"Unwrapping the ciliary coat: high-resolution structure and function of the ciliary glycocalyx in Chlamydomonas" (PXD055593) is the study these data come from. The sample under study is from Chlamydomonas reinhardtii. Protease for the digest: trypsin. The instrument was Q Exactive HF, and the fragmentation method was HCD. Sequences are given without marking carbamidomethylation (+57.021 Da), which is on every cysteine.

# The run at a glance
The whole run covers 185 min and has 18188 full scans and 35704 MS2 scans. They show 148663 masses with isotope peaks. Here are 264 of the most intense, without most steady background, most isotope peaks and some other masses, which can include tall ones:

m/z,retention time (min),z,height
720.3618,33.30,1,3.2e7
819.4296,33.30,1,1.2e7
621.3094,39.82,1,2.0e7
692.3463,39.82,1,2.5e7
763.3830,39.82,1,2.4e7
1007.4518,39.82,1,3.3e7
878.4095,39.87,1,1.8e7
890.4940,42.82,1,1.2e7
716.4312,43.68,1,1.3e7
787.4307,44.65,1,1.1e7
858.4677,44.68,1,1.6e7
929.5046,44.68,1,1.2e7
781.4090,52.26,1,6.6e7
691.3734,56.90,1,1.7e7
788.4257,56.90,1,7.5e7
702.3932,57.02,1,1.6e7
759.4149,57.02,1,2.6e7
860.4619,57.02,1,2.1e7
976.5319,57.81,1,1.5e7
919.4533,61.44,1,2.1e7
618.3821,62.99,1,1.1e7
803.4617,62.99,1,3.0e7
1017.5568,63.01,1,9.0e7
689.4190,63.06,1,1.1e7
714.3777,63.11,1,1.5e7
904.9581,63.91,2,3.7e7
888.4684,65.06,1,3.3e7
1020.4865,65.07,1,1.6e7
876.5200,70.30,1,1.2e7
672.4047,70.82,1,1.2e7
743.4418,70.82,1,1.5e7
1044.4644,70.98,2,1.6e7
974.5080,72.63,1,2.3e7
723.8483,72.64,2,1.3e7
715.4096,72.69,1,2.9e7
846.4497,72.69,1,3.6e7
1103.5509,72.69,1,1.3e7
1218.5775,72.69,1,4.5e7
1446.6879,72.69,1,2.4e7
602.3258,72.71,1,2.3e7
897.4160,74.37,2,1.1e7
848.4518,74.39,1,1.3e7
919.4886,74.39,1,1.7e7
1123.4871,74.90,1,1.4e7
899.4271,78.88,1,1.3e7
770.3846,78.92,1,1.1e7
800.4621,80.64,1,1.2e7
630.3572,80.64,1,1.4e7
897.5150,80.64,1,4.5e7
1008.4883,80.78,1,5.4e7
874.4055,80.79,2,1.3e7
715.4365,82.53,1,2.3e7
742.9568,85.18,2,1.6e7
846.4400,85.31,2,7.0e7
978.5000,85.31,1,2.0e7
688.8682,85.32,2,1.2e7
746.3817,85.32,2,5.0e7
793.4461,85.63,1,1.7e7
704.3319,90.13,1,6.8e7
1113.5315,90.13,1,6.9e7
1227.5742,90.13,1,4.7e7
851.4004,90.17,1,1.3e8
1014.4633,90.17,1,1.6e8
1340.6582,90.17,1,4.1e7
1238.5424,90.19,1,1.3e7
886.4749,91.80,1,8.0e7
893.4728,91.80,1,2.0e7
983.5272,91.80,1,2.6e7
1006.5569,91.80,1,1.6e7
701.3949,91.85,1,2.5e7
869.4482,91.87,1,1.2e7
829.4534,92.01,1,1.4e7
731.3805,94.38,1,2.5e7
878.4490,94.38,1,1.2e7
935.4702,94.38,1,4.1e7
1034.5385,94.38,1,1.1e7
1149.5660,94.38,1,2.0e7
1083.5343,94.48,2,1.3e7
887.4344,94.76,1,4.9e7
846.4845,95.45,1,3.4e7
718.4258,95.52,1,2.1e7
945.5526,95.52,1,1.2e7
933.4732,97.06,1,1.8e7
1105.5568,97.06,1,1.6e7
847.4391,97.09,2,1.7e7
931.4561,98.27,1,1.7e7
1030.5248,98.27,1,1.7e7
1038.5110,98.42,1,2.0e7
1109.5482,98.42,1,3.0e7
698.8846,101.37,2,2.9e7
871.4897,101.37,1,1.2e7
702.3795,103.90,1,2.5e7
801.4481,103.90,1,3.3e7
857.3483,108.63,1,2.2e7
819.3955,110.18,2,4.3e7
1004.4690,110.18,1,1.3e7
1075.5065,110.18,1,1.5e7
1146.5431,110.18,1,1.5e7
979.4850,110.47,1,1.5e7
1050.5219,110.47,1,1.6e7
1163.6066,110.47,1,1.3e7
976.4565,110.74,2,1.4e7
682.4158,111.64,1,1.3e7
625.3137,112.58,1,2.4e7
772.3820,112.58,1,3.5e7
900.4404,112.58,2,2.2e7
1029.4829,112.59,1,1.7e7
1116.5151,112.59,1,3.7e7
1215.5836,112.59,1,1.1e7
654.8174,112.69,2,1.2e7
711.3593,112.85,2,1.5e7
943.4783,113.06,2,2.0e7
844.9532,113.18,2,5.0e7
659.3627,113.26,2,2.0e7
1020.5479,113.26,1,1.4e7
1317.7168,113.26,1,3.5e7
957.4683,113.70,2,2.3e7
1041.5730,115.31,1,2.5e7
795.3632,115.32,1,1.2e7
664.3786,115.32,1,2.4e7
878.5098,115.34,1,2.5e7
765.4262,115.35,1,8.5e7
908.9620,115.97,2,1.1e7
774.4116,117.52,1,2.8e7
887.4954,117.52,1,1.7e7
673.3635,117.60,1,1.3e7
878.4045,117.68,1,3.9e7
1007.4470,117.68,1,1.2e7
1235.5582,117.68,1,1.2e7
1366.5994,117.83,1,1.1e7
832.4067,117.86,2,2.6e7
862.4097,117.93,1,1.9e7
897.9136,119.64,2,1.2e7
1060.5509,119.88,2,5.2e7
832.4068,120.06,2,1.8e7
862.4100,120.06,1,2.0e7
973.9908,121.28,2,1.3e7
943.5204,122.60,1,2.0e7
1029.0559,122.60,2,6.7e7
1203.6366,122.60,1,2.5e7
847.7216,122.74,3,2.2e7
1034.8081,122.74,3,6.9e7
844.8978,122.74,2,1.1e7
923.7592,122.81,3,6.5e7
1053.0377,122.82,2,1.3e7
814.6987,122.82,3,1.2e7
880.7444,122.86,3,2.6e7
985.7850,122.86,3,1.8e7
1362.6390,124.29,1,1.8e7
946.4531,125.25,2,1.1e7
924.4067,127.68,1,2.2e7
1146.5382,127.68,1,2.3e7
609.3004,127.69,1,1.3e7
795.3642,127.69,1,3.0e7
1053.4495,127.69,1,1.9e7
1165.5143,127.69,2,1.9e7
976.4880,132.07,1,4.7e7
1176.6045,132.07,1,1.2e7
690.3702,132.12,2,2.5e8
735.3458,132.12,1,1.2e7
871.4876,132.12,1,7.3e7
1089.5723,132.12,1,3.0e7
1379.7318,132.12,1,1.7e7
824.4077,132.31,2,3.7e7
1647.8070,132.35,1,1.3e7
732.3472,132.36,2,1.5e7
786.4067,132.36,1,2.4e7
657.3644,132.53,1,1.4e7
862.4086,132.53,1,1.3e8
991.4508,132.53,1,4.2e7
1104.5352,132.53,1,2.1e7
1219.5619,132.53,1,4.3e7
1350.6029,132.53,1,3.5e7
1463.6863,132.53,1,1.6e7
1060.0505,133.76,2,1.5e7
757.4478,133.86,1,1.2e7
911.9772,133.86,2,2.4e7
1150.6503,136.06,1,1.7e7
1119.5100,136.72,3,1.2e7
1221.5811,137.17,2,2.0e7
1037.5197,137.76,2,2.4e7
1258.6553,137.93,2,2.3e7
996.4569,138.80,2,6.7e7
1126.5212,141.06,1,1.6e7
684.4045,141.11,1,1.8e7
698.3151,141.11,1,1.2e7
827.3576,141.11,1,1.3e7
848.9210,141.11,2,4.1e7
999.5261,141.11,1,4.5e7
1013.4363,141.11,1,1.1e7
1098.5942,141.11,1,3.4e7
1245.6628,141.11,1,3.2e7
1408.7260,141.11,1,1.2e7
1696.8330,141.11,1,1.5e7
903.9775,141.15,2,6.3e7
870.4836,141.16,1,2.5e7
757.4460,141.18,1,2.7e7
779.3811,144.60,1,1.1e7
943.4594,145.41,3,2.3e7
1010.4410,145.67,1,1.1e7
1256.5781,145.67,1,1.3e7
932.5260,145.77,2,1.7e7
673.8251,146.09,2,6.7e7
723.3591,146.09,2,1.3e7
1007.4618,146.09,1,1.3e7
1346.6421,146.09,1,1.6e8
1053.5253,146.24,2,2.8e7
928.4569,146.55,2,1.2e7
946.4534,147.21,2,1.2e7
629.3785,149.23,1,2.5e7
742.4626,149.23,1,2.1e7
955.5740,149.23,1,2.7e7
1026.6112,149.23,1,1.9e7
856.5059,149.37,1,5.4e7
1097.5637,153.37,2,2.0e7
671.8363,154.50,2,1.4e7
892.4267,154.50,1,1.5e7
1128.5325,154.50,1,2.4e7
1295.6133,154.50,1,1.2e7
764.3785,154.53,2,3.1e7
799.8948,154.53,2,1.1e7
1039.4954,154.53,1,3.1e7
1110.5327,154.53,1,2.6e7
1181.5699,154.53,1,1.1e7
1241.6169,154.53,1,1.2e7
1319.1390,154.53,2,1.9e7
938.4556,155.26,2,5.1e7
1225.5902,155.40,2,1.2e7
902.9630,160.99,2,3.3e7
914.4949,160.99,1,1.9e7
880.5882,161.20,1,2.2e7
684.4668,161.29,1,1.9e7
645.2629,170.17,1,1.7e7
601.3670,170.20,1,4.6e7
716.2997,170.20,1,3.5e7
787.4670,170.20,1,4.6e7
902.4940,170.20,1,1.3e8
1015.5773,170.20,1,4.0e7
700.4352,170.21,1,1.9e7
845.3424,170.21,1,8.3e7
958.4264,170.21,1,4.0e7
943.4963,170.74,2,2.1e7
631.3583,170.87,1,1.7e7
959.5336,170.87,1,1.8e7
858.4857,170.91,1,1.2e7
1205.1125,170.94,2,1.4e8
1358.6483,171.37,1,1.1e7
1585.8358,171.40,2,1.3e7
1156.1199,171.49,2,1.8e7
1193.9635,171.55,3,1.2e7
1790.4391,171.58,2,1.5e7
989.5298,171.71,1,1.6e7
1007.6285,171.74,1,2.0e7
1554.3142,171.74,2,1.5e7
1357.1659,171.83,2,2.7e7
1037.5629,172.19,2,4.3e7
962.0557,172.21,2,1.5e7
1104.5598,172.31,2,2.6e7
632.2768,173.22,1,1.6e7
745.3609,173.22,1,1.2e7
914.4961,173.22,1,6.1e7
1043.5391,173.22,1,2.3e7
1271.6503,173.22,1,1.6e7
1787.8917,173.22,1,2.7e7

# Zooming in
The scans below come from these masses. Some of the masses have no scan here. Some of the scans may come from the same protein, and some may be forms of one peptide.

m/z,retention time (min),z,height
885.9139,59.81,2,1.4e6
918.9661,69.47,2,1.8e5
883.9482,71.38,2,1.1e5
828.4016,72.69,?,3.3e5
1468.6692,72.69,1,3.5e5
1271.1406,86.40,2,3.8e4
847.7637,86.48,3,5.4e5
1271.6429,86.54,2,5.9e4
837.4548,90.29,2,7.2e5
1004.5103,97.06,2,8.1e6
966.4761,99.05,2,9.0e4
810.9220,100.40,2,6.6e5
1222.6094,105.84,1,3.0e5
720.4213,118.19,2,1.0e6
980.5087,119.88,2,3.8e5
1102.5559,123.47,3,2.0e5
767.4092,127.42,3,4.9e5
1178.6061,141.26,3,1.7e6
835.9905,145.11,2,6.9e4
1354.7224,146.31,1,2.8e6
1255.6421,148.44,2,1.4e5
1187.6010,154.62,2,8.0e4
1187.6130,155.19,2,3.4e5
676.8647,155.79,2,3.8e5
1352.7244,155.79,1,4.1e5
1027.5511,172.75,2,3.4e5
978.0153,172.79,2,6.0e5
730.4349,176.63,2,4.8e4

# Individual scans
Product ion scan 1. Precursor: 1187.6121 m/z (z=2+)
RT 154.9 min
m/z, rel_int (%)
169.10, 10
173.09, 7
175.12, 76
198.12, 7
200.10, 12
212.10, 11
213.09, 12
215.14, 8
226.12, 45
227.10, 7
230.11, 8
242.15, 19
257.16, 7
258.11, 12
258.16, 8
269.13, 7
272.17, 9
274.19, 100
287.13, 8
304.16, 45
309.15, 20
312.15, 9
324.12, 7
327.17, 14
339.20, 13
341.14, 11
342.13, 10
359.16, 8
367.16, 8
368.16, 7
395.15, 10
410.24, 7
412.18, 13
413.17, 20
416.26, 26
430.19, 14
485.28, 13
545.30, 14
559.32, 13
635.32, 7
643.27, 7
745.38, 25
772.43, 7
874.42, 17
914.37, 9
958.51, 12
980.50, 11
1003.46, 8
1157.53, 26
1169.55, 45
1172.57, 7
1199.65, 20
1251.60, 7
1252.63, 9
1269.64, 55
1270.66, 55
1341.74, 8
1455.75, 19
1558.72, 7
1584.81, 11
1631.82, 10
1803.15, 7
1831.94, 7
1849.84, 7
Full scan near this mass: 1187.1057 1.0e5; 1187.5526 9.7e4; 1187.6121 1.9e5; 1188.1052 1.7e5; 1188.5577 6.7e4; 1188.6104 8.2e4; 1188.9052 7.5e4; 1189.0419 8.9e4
Peak annotations: b2-18 169.10, y1 175.12, int(AAG) 200.10, int(GAL) 242.15, y2-17 257.16, y2 274.19, int(PQT-18) 309.15, int(PQT) 327.17, y5 559.32, y7 772.43, y8 958.51, b11-18 1157.53, y11 1199.65, y13 1341.74, y14 1455.75, y15 1584.81
First choice: VSNPQTYENAAGALWNVGLDVR 90%

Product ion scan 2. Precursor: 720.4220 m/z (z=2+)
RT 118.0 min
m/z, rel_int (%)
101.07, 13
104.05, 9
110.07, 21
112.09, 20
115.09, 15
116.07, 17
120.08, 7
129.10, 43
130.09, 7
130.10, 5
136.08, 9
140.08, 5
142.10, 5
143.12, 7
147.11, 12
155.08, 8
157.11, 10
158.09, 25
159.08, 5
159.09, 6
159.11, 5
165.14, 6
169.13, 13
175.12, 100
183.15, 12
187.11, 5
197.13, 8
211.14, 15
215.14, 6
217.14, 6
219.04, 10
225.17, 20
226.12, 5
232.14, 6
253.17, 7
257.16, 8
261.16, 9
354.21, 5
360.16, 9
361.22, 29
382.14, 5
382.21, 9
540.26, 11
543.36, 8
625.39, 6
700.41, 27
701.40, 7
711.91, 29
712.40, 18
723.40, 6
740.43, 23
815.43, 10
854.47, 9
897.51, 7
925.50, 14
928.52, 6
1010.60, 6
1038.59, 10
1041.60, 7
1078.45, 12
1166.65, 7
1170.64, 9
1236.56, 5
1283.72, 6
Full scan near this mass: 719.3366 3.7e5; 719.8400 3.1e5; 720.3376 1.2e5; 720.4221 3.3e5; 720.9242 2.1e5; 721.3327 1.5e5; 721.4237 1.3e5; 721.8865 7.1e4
Peak annotations: Q immonium 101.07, R-17 immonium 112.09, y1-18 157.11, y1-17 158.09, y1 175.12, b2-17 253.17, y2-17 257.16, b3-17 382.21, b5 625.39, y6 700.41, precursor-17^2+ 711.91, b6-17 723.40, b6 740.43, y7 815.43, b7 854.47, a8 897.51, b8 925.50, y8 928.52, a9 1010.60, b9 1038.59, y9 1041.60, b10 1166.65, y10 1170.64, y11 1283.72
First choice: RLELLDNALQVR 99%

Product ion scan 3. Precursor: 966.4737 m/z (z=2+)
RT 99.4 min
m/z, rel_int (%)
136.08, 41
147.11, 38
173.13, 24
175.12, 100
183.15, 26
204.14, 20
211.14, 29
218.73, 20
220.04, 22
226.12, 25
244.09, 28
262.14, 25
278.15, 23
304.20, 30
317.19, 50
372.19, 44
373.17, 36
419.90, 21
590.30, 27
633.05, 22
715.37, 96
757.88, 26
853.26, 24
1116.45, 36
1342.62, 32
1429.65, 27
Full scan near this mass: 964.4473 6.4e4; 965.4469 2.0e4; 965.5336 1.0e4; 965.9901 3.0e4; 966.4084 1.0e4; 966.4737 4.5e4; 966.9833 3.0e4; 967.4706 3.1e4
Peak annotations: y1 147.11, y2 262.14, y3-18 372.19, y3-17 373.17, y5 590.30, b8 1116.45, b10 1342.62, b11 1429.65
First choice: EWEEREQEILSIQDK 90%

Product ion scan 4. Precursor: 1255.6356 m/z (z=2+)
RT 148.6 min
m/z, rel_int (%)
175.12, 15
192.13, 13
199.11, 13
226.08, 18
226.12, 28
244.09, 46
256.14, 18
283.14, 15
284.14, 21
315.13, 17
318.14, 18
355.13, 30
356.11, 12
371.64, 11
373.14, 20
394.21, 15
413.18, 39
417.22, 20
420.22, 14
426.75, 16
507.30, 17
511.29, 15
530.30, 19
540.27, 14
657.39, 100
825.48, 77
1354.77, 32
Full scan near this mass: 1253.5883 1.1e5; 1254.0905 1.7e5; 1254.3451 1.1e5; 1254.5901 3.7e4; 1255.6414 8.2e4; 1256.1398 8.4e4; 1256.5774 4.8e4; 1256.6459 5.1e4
Peak annotations: b2-18 226.08, int(APG) 226.12, b2 244.09, int(PW-28) 256.14, int(PW) 284.14, int(NEA) 315.13, int(PGY) 318.14, b3-18 355.13, b3-17 356.11, b3 373.14, int(PAPGA) 394.21, int(PWE) 413.18, int(PAPGAL) 507.30, int(PGALTA) 511.29, int(PGYVL) 530.30, y7 657.39, y9 825.48, y14 1354.77
First choice: ENEAQTAPWEPGYVLPAPGALTAK 60%; else anything else 40%

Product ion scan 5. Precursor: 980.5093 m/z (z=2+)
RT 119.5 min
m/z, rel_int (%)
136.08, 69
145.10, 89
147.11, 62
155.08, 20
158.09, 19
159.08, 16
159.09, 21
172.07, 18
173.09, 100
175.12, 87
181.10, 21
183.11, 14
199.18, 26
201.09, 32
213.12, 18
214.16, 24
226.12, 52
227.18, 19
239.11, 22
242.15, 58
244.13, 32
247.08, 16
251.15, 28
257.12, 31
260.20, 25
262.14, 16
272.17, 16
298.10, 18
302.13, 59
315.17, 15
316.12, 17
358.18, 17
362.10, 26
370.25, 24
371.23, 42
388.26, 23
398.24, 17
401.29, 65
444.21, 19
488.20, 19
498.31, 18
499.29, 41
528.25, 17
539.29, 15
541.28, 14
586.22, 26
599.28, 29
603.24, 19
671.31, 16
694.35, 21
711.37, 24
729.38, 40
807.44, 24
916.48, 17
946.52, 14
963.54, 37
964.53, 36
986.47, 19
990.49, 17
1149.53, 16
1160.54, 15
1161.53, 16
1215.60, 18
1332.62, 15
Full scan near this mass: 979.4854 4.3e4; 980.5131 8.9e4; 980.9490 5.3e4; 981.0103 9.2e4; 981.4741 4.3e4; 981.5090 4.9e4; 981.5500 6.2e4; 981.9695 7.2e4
Peak annotations: a2 145.10, y1 147.11, b2-18 155.08, b2 173.09, y2 260.20, int(EAD-18) 298.10, b3 302.13, int(ADK) 315.17, int(EAD) 316.12, int(DMD) 362.10, y3-18 370.25, y3-17 371.23, y3 388.26, int(EADK) 444.21, b5 488.20, y4-18 498.31, y4-17 499.29, b7-18 711.37, b7 729.38, y8 990.49
First choice: TAEADKLQLDMDIQQLK 99%

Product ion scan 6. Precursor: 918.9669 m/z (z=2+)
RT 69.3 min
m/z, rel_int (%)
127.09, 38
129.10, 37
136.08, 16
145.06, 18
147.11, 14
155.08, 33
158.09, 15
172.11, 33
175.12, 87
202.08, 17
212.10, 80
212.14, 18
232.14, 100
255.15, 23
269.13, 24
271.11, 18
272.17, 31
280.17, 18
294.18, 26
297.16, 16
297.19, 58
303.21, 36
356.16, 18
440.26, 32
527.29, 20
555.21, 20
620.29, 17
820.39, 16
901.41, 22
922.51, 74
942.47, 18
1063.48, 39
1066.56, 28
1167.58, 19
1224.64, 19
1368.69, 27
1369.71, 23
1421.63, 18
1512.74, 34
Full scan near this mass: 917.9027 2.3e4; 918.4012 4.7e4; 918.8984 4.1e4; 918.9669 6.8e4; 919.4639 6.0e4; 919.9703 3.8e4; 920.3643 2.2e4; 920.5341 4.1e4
Peak annotations: a2 127.09, int(GS) 145.06, b2 155.08, y1-17 158.09, y1 175.12, int(GSG) 202.08, b3 212.10, y2-17 255.15, y2 272.17, y4 440.26, y5 527.29, y10 922.51, y12 1066.56, y14 1224.64, y16 1368.69, y18 1512.74
First choice: GPGLGSGSGTGSPAAGVSPAPR 99%

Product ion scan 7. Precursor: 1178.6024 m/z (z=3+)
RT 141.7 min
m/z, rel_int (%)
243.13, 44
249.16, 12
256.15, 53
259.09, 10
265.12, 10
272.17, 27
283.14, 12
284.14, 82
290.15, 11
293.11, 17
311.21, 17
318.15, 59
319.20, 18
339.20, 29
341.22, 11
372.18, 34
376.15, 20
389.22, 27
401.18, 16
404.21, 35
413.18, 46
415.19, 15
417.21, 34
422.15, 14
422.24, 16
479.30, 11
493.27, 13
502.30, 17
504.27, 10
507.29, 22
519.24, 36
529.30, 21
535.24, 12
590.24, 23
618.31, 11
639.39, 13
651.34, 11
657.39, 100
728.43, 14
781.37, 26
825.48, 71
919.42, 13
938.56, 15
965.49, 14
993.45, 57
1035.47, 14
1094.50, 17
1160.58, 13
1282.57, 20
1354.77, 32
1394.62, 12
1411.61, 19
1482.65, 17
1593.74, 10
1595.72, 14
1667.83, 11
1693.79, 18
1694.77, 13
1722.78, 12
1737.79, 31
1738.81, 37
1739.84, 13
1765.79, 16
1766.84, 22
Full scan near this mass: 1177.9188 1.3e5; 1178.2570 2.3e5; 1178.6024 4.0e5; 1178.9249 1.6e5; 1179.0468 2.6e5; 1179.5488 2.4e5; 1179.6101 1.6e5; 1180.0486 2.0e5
Peak annotations: int(PGY) 318.15, y3 319.20, int(PGAL) 339.20, int(PWE) 413.18, int(PGYV) 417.21, int(PAPGAL) 507.29, y7-18 639.39, y7 657.39, y8 728.43, y9 825.48, y10 938.56, y14 1354.77, b12 1394.62, b15 1694.77, a16 1737.79, a16 iso1 1738.81, b16 1765.79
First choice: TIGTQSDYRENEAQTAPWEPGYVLPAPGALTAK as its M+2 isotope 90%

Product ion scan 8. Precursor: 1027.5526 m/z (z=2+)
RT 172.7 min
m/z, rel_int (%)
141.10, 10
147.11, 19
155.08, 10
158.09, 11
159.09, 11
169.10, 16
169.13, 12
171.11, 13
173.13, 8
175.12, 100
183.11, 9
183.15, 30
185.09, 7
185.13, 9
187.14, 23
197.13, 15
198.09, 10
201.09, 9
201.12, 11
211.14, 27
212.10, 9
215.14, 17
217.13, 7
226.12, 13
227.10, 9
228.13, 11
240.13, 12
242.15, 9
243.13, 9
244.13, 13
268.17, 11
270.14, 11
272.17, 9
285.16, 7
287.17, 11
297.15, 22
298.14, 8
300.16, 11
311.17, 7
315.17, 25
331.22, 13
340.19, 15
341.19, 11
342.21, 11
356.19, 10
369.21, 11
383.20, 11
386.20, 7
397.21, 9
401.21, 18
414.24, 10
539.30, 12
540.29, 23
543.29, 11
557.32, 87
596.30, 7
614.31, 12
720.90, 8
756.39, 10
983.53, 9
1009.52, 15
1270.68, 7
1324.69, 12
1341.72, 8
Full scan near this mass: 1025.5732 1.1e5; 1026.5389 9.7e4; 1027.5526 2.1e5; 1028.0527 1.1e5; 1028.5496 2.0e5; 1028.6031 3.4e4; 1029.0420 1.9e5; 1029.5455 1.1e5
Peak annotations: y1-17 158.09, int(AV) 171.11, y1 175.12, int(AI) 185.13, int(AE) 201.09, b3-18 226.12, int(PE) 227.10, int(AVA) 242.15, b3 244.13, a4 287.17, b4-18 297.15, int(VAE) 300.16, b4 315.17, y2 331.22, int(PER) 383.20, b5 414.24, y4-18 539.30, y4-17 540.29, y4 557.32, b7-18 596.30, b7 614.31, y13^2+ 720.90, y11 1270.68, y12-17 1324.69, y12 1341.72
First choice: VGSAVAEVAAILAETDPERR 90%

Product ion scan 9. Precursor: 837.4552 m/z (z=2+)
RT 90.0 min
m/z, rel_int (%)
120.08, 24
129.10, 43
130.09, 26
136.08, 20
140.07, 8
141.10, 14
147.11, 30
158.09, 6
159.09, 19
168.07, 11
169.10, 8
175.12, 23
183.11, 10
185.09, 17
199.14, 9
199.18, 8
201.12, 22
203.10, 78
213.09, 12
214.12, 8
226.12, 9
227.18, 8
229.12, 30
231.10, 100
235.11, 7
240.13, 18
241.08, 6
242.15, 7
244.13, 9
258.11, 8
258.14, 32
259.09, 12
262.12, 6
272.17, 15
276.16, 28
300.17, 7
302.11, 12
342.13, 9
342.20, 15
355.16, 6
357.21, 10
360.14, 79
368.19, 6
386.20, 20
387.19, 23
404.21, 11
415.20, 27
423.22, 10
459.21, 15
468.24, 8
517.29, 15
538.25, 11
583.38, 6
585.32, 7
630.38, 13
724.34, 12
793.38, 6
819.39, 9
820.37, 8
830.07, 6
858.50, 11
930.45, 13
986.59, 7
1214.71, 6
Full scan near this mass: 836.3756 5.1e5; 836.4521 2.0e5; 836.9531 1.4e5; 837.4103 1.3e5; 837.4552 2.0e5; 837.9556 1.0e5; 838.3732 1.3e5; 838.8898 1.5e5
Peak annotations: y1-18 129.10, y1-17 130.09, y1 147.11, int(VV) 199.14, int(LL-28) 199.18, int(EV-28) 201.12, a2 203.10, b2-18 213.09, int(LL) 227.18, int(EV) 229.12, b2 231.10, int(EE-18) 241.08, int(IQ) 242.15, int(KD) 244.13, int(QE) 258.11, y2-18 258.14, int(EE) 259.09, y2 276.16, b3-18 342.13, int(DLL) 342.20, int(VEK) 357.21, b3 360.14, y3-18 386.20, y3-17 387.19, y3 404.21, b4 459.21, y4 517.29, y5 630.38, y7 858.50, b8 930.45, y8 986.59, y10 1214.71
First choice: TEEVVEKDLLIQEK as its M+1 isotope 99%

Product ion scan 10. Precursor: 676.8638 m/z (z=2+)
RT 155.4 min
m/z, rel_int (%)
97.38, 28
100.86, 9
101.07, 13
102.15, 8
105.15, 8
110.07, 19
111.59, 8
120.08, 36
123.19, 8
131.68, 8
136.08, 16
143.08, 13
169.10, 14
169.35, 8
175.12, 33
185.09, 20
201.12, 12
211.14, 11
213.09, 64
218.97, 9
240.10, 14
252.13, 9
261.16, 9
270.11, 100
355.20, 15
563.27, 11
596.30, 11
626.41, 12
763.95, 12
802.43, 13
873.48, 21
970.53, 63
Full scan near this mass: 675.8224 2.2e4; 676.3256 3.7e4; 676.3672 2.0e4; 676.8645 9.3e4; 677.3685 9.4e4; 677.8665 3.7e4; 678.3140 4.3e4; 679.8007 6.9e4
Peak annotations: Q immonium 101.07, int(PA) 169.10, y1 175.12, a2 185.09, int(VT) 201.12, int(LP) 211.14, b2 213.09, b3 270.11, int(PAGLQE) 596.30, y7 802.43, y8 873.48, y9 970.53
First choice: PDGLPAGLQEVTR 99%

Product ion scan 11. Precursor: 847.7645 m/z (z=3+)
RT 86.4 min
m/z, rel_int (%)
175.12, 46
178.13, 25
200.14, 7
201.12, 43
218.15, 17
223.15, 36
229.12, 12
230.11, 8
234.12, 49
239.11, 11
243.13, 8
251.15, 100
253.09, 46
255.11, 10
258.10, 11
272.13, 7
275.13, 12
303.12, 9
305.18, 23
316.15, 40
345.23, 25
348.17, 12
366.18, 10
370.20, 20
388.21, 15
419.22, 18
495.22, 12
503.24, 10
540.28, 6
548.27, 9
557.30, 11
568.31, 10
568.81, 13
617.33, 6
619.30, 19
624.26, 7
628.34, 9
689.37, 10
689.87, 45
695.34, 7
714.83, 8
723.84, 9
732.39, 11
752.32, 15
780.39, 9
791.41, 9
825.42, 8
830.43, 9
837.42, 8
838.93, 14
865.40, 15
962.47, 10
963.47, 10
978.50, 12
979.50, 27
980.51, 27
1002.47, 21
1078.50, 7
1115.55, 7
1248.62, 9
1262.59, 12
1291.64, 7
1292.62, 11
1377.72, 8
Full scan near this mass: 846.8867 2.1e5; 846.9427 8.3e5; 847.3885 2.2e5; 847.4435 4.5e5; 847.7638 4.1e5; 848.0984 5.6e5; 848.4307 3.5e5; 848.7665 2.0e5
Peak annotations: y2-18 200.14, y2-17 201.12, y2 218.15, a2 223.15, b2 251.15, y3 305.18, int(HDL) 366.18, b3-18 370.20, b3 388.21, y4 419.22, int(HDLE) 495.22, b4 503.24, y5 548.27, y6 619.30, y7 732.39, y17^2+ 963.47, b8 1002.47, b9 1115.55
First choice: LHHDLEEQIHTNTQLLAENSAK 99%

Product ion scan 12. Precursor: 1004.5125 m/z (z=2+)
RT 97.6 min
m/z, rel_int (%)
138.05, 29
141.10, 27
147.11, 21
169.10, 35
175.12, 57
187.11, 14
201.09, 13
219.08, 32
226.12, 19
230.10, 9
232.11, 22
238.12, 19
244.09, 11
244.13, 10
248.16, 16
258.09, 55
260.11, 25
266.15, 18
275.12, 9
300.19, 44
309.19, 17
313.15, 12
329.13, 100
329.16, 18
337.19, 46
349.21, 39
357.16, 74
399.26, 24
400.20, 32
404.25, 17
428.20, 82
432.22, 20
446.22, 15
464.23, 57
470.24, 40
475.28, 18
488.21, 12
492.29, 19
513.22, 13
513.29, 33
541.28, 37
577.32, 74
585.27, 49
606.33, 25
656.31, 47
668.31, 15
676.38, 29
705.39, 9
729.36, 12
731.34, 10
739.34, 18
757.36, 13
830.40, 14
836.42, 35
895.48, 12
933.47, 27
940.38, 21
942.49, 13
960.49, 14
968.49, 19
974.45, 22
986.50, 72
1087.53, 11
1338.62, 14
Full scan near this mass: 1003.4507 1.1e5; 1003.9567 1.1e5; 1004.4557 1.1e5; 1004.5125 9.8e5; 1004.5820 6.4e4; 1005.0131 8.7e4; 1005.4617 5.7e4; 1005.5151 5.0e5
Peak annotations: y1 175.12, b2 201.09, y3 432.22, y16-17^2+ 960.49, y8 974.45, y9 1087.53, y11 1338.62
First choice: AEIDKLNHIINEADQER 90%

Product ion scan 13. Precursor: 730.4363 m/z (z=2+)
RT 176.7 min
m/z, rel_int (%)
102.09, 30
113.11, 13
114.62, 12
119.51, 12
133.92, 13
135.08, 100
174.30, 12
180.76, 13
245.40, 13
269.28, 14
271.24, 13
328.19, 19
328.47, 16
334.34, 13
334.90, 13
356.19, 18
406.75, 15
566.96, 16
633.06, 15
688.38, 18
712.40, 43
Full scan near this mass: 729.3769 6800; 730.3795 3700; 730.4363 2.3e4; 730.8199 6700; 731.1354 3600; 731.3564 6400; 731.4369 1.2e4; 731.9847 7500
Peak annotations: b6 688.38
First choice: KLFMPARVAITGR 55%; else anything else 45%

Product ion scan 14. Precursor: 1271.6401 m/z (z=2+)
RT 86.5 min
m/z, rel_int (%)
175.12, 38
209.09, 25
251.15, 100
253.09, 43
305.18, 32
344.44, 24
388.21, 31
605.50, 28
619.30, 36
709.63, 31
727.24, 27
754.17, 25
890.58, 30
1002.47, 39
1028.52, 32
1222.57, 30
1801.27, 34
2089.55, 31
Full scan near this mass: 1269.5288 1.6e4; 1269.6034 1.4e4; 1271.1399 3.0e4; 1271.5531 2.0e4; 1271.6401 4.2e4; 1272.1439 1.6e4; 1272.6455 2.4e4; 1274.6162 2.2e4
Peak annotations: b2 251.15, y3 305.18, b3 388.21, y6 619.30, b8 1002.47
First choice: LHHDLEEQIHTNTQLLAENSAK as its M+1 isotope 50%; else LHHDLEEQIHTN(deam)TQLLAENSAK 5%; else anything else 45%

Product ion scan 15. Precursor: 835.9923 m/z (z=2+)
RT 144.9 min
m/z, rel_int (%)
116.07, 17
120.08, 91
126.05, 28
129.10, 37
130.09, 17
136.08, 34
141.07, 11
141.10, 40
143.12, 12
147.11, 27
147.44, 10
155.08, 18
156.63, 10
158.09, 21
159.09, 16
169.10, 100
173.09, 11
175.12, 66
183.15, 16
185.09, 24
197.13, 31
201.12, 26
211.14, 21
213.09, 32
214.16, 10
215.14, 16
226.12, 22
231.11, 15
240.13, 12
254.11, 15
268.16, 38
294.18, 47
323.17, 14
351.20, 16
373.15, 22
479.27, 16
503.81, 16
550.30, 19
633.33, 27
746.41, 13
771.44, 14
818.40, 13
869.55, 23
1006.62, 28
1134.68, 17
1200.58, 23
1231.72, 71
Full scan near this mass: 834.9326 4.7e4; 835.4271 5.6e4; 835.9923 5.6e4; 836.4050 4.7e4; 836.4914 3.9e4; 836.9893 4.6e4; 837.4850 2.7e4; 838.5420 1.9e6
Peak annotations: a2 141.10, y1-17 158.09, b2 169.10, y1 175.12, b3 268.16, b4-18 351.20, y9^2+ 503.81, y8 869.55, y9 1006.62, y10 1134.68, y11 1231.72
First choice: PAVTAPQHAAVVLLQR 90%

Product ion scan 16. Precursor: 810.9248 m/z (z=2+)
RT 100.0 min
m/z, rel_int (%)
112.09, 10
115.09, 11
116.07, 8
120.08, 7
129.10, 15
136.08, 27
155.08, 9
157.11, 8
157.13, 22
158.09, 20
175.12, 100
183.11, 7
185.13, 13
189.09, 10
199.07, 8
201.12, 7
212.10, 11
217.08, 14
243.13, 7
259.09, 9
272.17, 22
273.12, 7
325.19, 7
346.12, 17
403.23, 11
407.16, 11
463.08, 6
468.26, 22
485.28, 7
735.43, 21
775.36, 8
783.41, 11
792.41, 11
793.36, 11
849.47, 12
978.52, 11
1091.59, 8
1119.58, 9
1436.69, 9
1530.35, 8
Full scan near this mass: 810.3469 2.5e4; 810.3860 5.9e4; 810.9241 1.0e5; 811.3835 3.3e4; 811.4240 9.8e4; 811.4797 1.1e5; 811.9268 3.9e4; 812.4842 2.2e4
Peak annotations: R-17 immonium 112.09, y1-18 157.11, a2 157.13, y1-17 158.09, y1 175.12, b2 185.13, int(NPL) 325.19, int(SEE) 346.12, y6 735.43, y7 849.47, y8 978.52, y9 1091.59
First choice: ALSEELENPLNVHR 90%

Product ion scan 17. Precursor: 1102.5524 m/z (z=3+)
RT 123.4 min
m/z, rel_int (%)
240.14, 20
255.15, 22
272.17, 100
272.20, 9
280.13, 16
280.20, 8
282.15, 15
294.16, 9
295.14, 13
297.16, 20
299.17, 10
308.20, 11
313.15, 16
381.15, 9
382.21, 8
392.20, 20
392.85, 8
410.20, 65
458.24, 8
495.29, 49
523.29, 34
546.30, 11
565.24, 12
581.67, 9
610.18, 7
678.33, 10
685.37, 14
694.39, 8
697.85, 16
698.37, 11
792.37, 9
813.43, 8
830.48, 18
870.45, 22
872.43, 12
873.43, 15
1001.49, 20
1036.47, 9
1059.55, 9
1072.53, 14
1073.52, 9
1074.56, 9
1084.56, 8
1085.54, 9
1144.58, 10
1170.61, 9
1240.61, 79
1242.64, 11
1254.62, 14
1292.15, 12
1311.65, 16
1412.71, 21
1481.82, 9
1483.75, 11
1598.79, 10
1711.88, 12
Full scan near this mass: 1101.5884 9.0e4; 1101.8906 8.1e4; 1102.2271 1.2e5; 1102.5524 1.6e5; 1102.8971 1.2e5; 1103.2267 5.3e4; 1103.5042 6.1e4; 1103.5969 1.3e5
Peak annotations: int(APA) 240.14, y2-17 255.15, y2 272.17, b3-17 280.13, int(PPS) 282.15, int(PSQ-18) 295.14, b3 297.16, int(AGGL) 299.17, int(LPP) 308.20, int(PSQ) 313.15, int(HQD) 381.15, y4 458.24, int(PSHQD) 565.24, int(PSHQDL) 678.33, y7 685.37, y16-18^2+ 697.85, y9 813.43, y10 870.45, y11 1001.49, y12 1072.53, y14 1240.61, y27^2+ 1292.15, y15 1311.65, y16 1412.71, y17 1483.75, y18 1598.79, y19 1711.88
First choice: QAPPSQLPPLPSHQDLN(deam)ATAPAAMGGAGGLGEPR as its M+1 isotope 75%; else QAPPSQLPPLPSHQ(deam)DLNATAPAAMGGAGGLGEPR as its M+1 isotope 10%; else anything else 15%

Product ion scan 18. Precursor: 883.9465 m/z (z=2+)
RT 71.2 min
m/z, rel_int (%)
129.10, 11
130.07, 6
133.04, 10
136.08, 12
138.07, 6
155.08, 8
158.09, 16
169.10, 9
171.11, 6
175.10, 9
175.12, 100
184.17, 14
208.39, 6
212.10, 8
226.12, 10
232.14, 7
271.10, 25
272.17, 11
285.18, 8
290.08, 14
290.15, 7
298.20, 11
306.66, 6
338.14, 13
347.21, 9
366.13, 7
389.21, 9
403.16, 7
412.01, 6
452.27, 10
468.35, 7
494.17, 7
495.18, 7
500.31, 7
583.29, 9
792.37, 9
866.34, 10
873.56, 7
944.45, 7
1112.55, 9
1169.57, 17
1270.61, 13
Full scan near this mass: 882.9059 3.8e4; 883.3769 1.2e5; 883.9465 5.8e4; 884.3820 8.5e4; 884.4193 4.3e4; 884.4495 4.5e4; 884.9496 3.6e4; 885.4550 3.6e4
Peak annotations: y1-17 158.09, y1 175.12, int(GPA) 226.12, y2 272.17, y10 944.45, y12 1112.55, y13 1169.57, y14 1270.61
First choice: IASGPATGPAGGMSATAPPR 90%

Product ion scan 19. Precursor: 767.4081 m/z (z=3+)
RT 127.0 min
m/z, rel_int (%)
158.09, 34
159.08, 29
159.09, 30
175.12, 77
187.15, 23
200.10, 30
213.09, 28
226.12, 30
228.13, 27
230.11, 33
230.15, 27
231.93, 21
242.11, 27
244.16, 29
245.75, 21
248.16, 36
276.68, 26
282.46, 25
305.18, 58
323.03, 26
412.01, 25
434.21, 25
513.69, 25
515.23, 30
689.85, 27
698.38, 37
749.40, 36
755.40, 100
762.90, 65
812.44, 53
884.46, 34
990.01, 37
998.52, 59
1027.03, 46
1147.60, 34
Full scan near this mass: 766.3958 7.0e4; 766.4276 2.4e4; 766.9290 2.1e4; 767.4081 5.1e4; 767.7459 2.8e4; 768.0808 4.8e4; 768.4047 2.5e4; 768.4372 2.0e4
Peak annotations: int(SA) 159.08, y2-18 230.15, y2 248.16, y3 305.18, b11^2+ 698.38, b6 755.40, b12^2+ 762.90, b13^2+ 812.44, b17-17^2+ 990.01, b17^2+ 998.52, b18^2+ 1027.03, y11 1147.60
First choice: RQELIDELRLEEVVSADGTK 90%

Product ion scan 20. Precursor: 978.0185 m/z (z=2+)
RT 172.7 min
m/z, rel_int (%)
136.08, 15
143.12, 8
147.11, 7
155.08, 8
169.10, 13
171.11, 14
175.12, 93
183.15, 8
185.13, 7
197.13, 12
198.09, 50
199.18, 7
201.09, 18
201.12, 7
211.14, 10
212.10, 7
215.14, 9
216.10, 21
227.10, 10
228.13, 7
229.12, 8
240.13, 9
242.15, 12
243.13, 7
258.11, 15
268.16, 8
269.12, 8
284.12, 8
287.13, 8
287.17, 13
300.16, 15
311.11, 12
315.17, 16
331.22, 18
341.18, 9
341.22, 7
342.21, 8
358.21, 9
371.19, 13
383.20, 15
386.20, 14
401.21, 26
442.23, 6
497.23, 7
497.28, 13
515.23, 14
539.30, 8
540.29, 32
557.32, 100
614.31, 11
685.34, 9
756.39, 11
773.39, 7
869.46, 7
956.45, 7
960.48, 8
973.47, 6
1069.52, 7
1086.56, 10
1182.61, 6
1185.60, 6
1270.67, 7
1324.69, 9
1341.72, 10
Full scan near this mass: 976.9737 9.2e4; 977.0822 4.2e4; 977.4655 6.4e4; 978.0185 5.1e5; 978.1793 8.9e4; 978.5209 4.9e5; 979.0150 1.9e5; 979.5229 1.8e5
Relative to scan 8, the neutral mass is about 99.07 Da lighter. Shared peaks include that scan's y1, y2, y4, y11 and y12. Moved by the same mass: that scan's b4 to 216.10 (b3 here), b5 to 315.17 (b4 here).
Peak annotations: int(AV-28) 143.12, int(AV) 171.11, y1 175.12, int(AI) 185.13, b3-18 198.09, int(AE) 201.09, int(EV-28) 201.12, b3 216.10, int(PE) 227.10, int(EV) 229.12, int(AVA) 242.15, a4 287.17, int(VAE) 300.16, b4 315.17, y2 331.22, a5 358.21, int(AVAE) 371.19, int(PER) 383.20, b5 386.20, y4-18 539.30, y4-17 540.29, y4 557.32, b7 614.31, b8 685.34, b9 756.39, y6 773.39, b10 869.46, y8-17 956.45, y8 973.47, y9-17 1069.52, y9 1086.56, y10-17 1182.61, y11 1270.67, y12-17 1324.69, y12 1341.72
First choice: GSAVAEVAAILAETDPERR 99%

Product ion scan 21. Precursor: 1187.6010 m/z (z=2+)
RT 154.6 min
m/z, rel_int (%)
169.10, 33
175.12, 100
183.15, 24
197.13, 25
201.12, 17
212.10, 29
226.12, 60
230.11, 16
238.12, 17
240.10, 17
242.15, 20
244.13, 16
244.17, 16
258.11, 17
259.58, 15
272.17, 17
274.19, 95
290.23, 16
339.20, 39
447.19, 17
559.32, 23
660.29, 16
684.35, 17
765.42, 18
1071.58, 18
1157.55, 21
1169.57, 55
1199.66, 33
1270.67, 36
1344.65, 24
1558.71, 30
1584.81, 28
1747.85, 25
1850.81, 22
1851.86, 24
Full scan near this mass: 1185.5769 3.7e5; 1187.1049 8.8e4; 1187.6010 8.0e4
The same precursor as scan 1 and at about the same time. Shared peaks include scan 1's y1, y2, y5, y11 and y15.
Peak annotations: b2-18 169.10, y1 175.12, int(GAL) 242.15, y2 274.19, y5 559.32, y9 1071.58, y11 1199.66, y12 1270.67, y15 1584.81, y16 1747.85
First choice: VSNPQTYENAAGALWNVGLDVR 90%

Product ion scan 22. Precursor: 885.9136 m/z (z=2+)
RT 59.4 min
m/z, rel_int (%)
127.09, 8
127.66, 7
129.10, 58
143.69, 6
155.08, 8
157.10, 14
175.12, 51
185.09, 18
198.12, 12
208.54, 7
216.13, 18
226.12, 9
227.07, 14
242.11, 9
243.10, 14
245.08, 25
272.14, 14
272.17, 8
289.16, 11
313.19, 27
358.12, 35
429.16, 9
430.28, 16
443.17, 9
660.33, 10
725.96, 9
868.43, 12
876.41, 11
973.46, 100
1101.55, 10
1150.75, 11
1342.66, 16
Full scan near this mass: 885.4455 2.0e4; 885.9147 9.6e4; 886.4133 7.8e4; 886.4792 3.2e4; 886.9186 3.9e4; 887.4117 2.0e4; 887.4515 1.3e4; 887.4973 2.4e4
Peak annotations: int(GP-28) 127.09, int(GP) 155.08, int(PS-28) 157.10, y1 175.12, int(PS) 185.09, int(SK-18) 198.12, int(SK) 216.13, int(AGP) 226.12, int(ED-18) 227.07, int(GPS) 242.11, b2 243.10, int(ED) 245.08, y2-17 272.14, y2 289.16, int(PSK) 313.19, b3 358.12, b4 429.16, y5 660.33, y7 876.41, y8 973.46, y9 1101.55, y12 1342.66
First choice: (ac)-AEDAGPSKPSEELENR 99%

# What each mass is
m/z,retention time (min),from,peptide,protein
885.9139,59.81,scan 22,(ac)-AEDAGPSKPSEELENR,Cilia- and flagella-associated protein 58 central coiled coil domain-containing protein (A8HUA7)
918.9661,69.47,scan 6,GPGLGSGSGTGSPAAGVSPAPR,Probable ubiquitin carboxyl-terminal hydrolase MINDY-4 (A0A2K3DQ08)
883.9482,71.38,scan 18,IASGPATGPAGGMSATAPPR,Probable ubiquitin carboxyl-terminal hydrolase MINDY-4 (A0A2K3DQ08)
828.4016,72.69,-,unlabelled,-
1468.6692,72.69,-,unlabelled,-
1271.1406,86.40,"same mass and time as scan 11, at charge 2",LHHDLEEQIHTNTQLLAENSAK,Cilia- and flagella-associated protein 58 central coiled coil domain-containing protein (A8HUA7)
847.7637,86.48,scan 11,LHHDLEEQIHTNTQLLAENSAK,Cilia- and flagella-associated protein 58 central coiled coil domain-containing protein (A8HUA7)
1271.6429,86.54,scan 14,LHHDLEEQIHTNTQLLAENSAK as its M+1 isotope (only a guess),"Cilia- and flagella-associated protein 58 central coiled coil domain-containing protein (A8HUA7), if the peptide is right"
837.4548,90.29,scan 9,TEEVVEKDLLIQEK as its M+1 isotope,Cilia- and flagella-associated protein 58 central coiled coil domain-containing protein (A8HUA7)
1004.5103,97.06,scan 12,AEIDKLNHIINEADQER,Cilia- and flagella-associated protein 58 central coiled coil domain-containing protein (A8HUA7)
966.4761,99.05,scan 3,EWEEREQEILSIQDK,CFAP91
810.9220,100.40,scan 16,ALSEELENPLNVHR,Cilia- and flagella-associated protein 58 central coiled coil domain-containing protein (A8HUA7)
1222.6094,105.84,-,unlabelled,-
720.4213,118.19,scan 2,RLELLDNALQVR,CFAP91
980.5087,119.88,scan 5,TAEADKLQLDMDIQQLK,Cilia- and flagella-associated protein 58 central coiled coil domain-containing protein (A8HUA7)
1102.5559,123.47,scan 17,QAPPSQLPPLPSHQDLN(deam)ATAPAAMGGAGGLGEPR as its M+1 isotope (uncertain),CFAP91
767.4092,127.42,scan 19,RQELIDELRLEEVVSADGTK,CFAP91
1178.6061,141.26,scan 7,TIGTQSDYRENEAQTAPWEPGYVLPAPGALTAK as its M+2 isotope,CFAP91
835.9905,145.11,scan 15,PAVTAPQHAAVVLLQR,CFAP91
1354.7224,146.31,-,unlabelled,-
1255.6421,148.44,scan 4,ENEAQTAPWEPGYVLPAPGALTAK (uncertain),"CFAP91, if the peptide is right"
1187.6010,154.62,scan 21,VSNPQTYENAAGALWNVGLDVR,Uncharacterized protein (A0A2K3D6N7)
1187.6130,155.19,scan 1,VSNPQTYENAAGALWNVGLDVR,Uncharacterized protein (A0A2K3D6N7)
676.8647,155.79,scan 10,PDGLPAGLQEVTR,CFAP91
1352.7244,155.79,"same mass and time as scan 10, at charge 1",PDGLPAGLQEVTR,CFAP91
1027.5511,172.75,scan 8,VGSAVAEVAAILAETDPERR,CFAP91
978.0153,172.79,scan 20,GSAVAEVAAILAETDPERR,CFAP91
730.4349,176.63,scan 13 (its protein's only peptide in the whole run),KLFMPARVAITGR (uncertain),"glutamate--tRNA ligase (A0A2K3DII9), if the peptide is right (rests on one peptide)"

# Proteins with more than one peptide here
- Scans 2, 3, 7, 8, 10, 15, 17, 19 and 20: 9 peptides of Cilia- and flagella-associated protein 91 (CFAP91, A8IH47). These scans cover residues 115-148, 151-183, 207-219, 256-282, 536-551, 569-588 and 611-630 of its 1029 residues. Scan 4 may belong here too.
- Scans 5, 9, 11, 12, 16 and 22: 6 peptides of Cilia- and flagella-associated protein 58 central coiled coil domain-containing protein (CHLRE_13g584400v5, A8HUA7). These scans cover residues 2-17, 188-204, 287-308, 583-599, 702-715 and 744-757 of its 868 residues. Scan 14 may belong here too.
- Scans 6 and 18: 2 peptides of Probable ubiquitin carboxyl-terminal hydrolase MINDY-4 (CHLRE_06g286600v5, A0A2K3DQ08). These scans cover residues 205-226 and 240-259 of its 667 residues.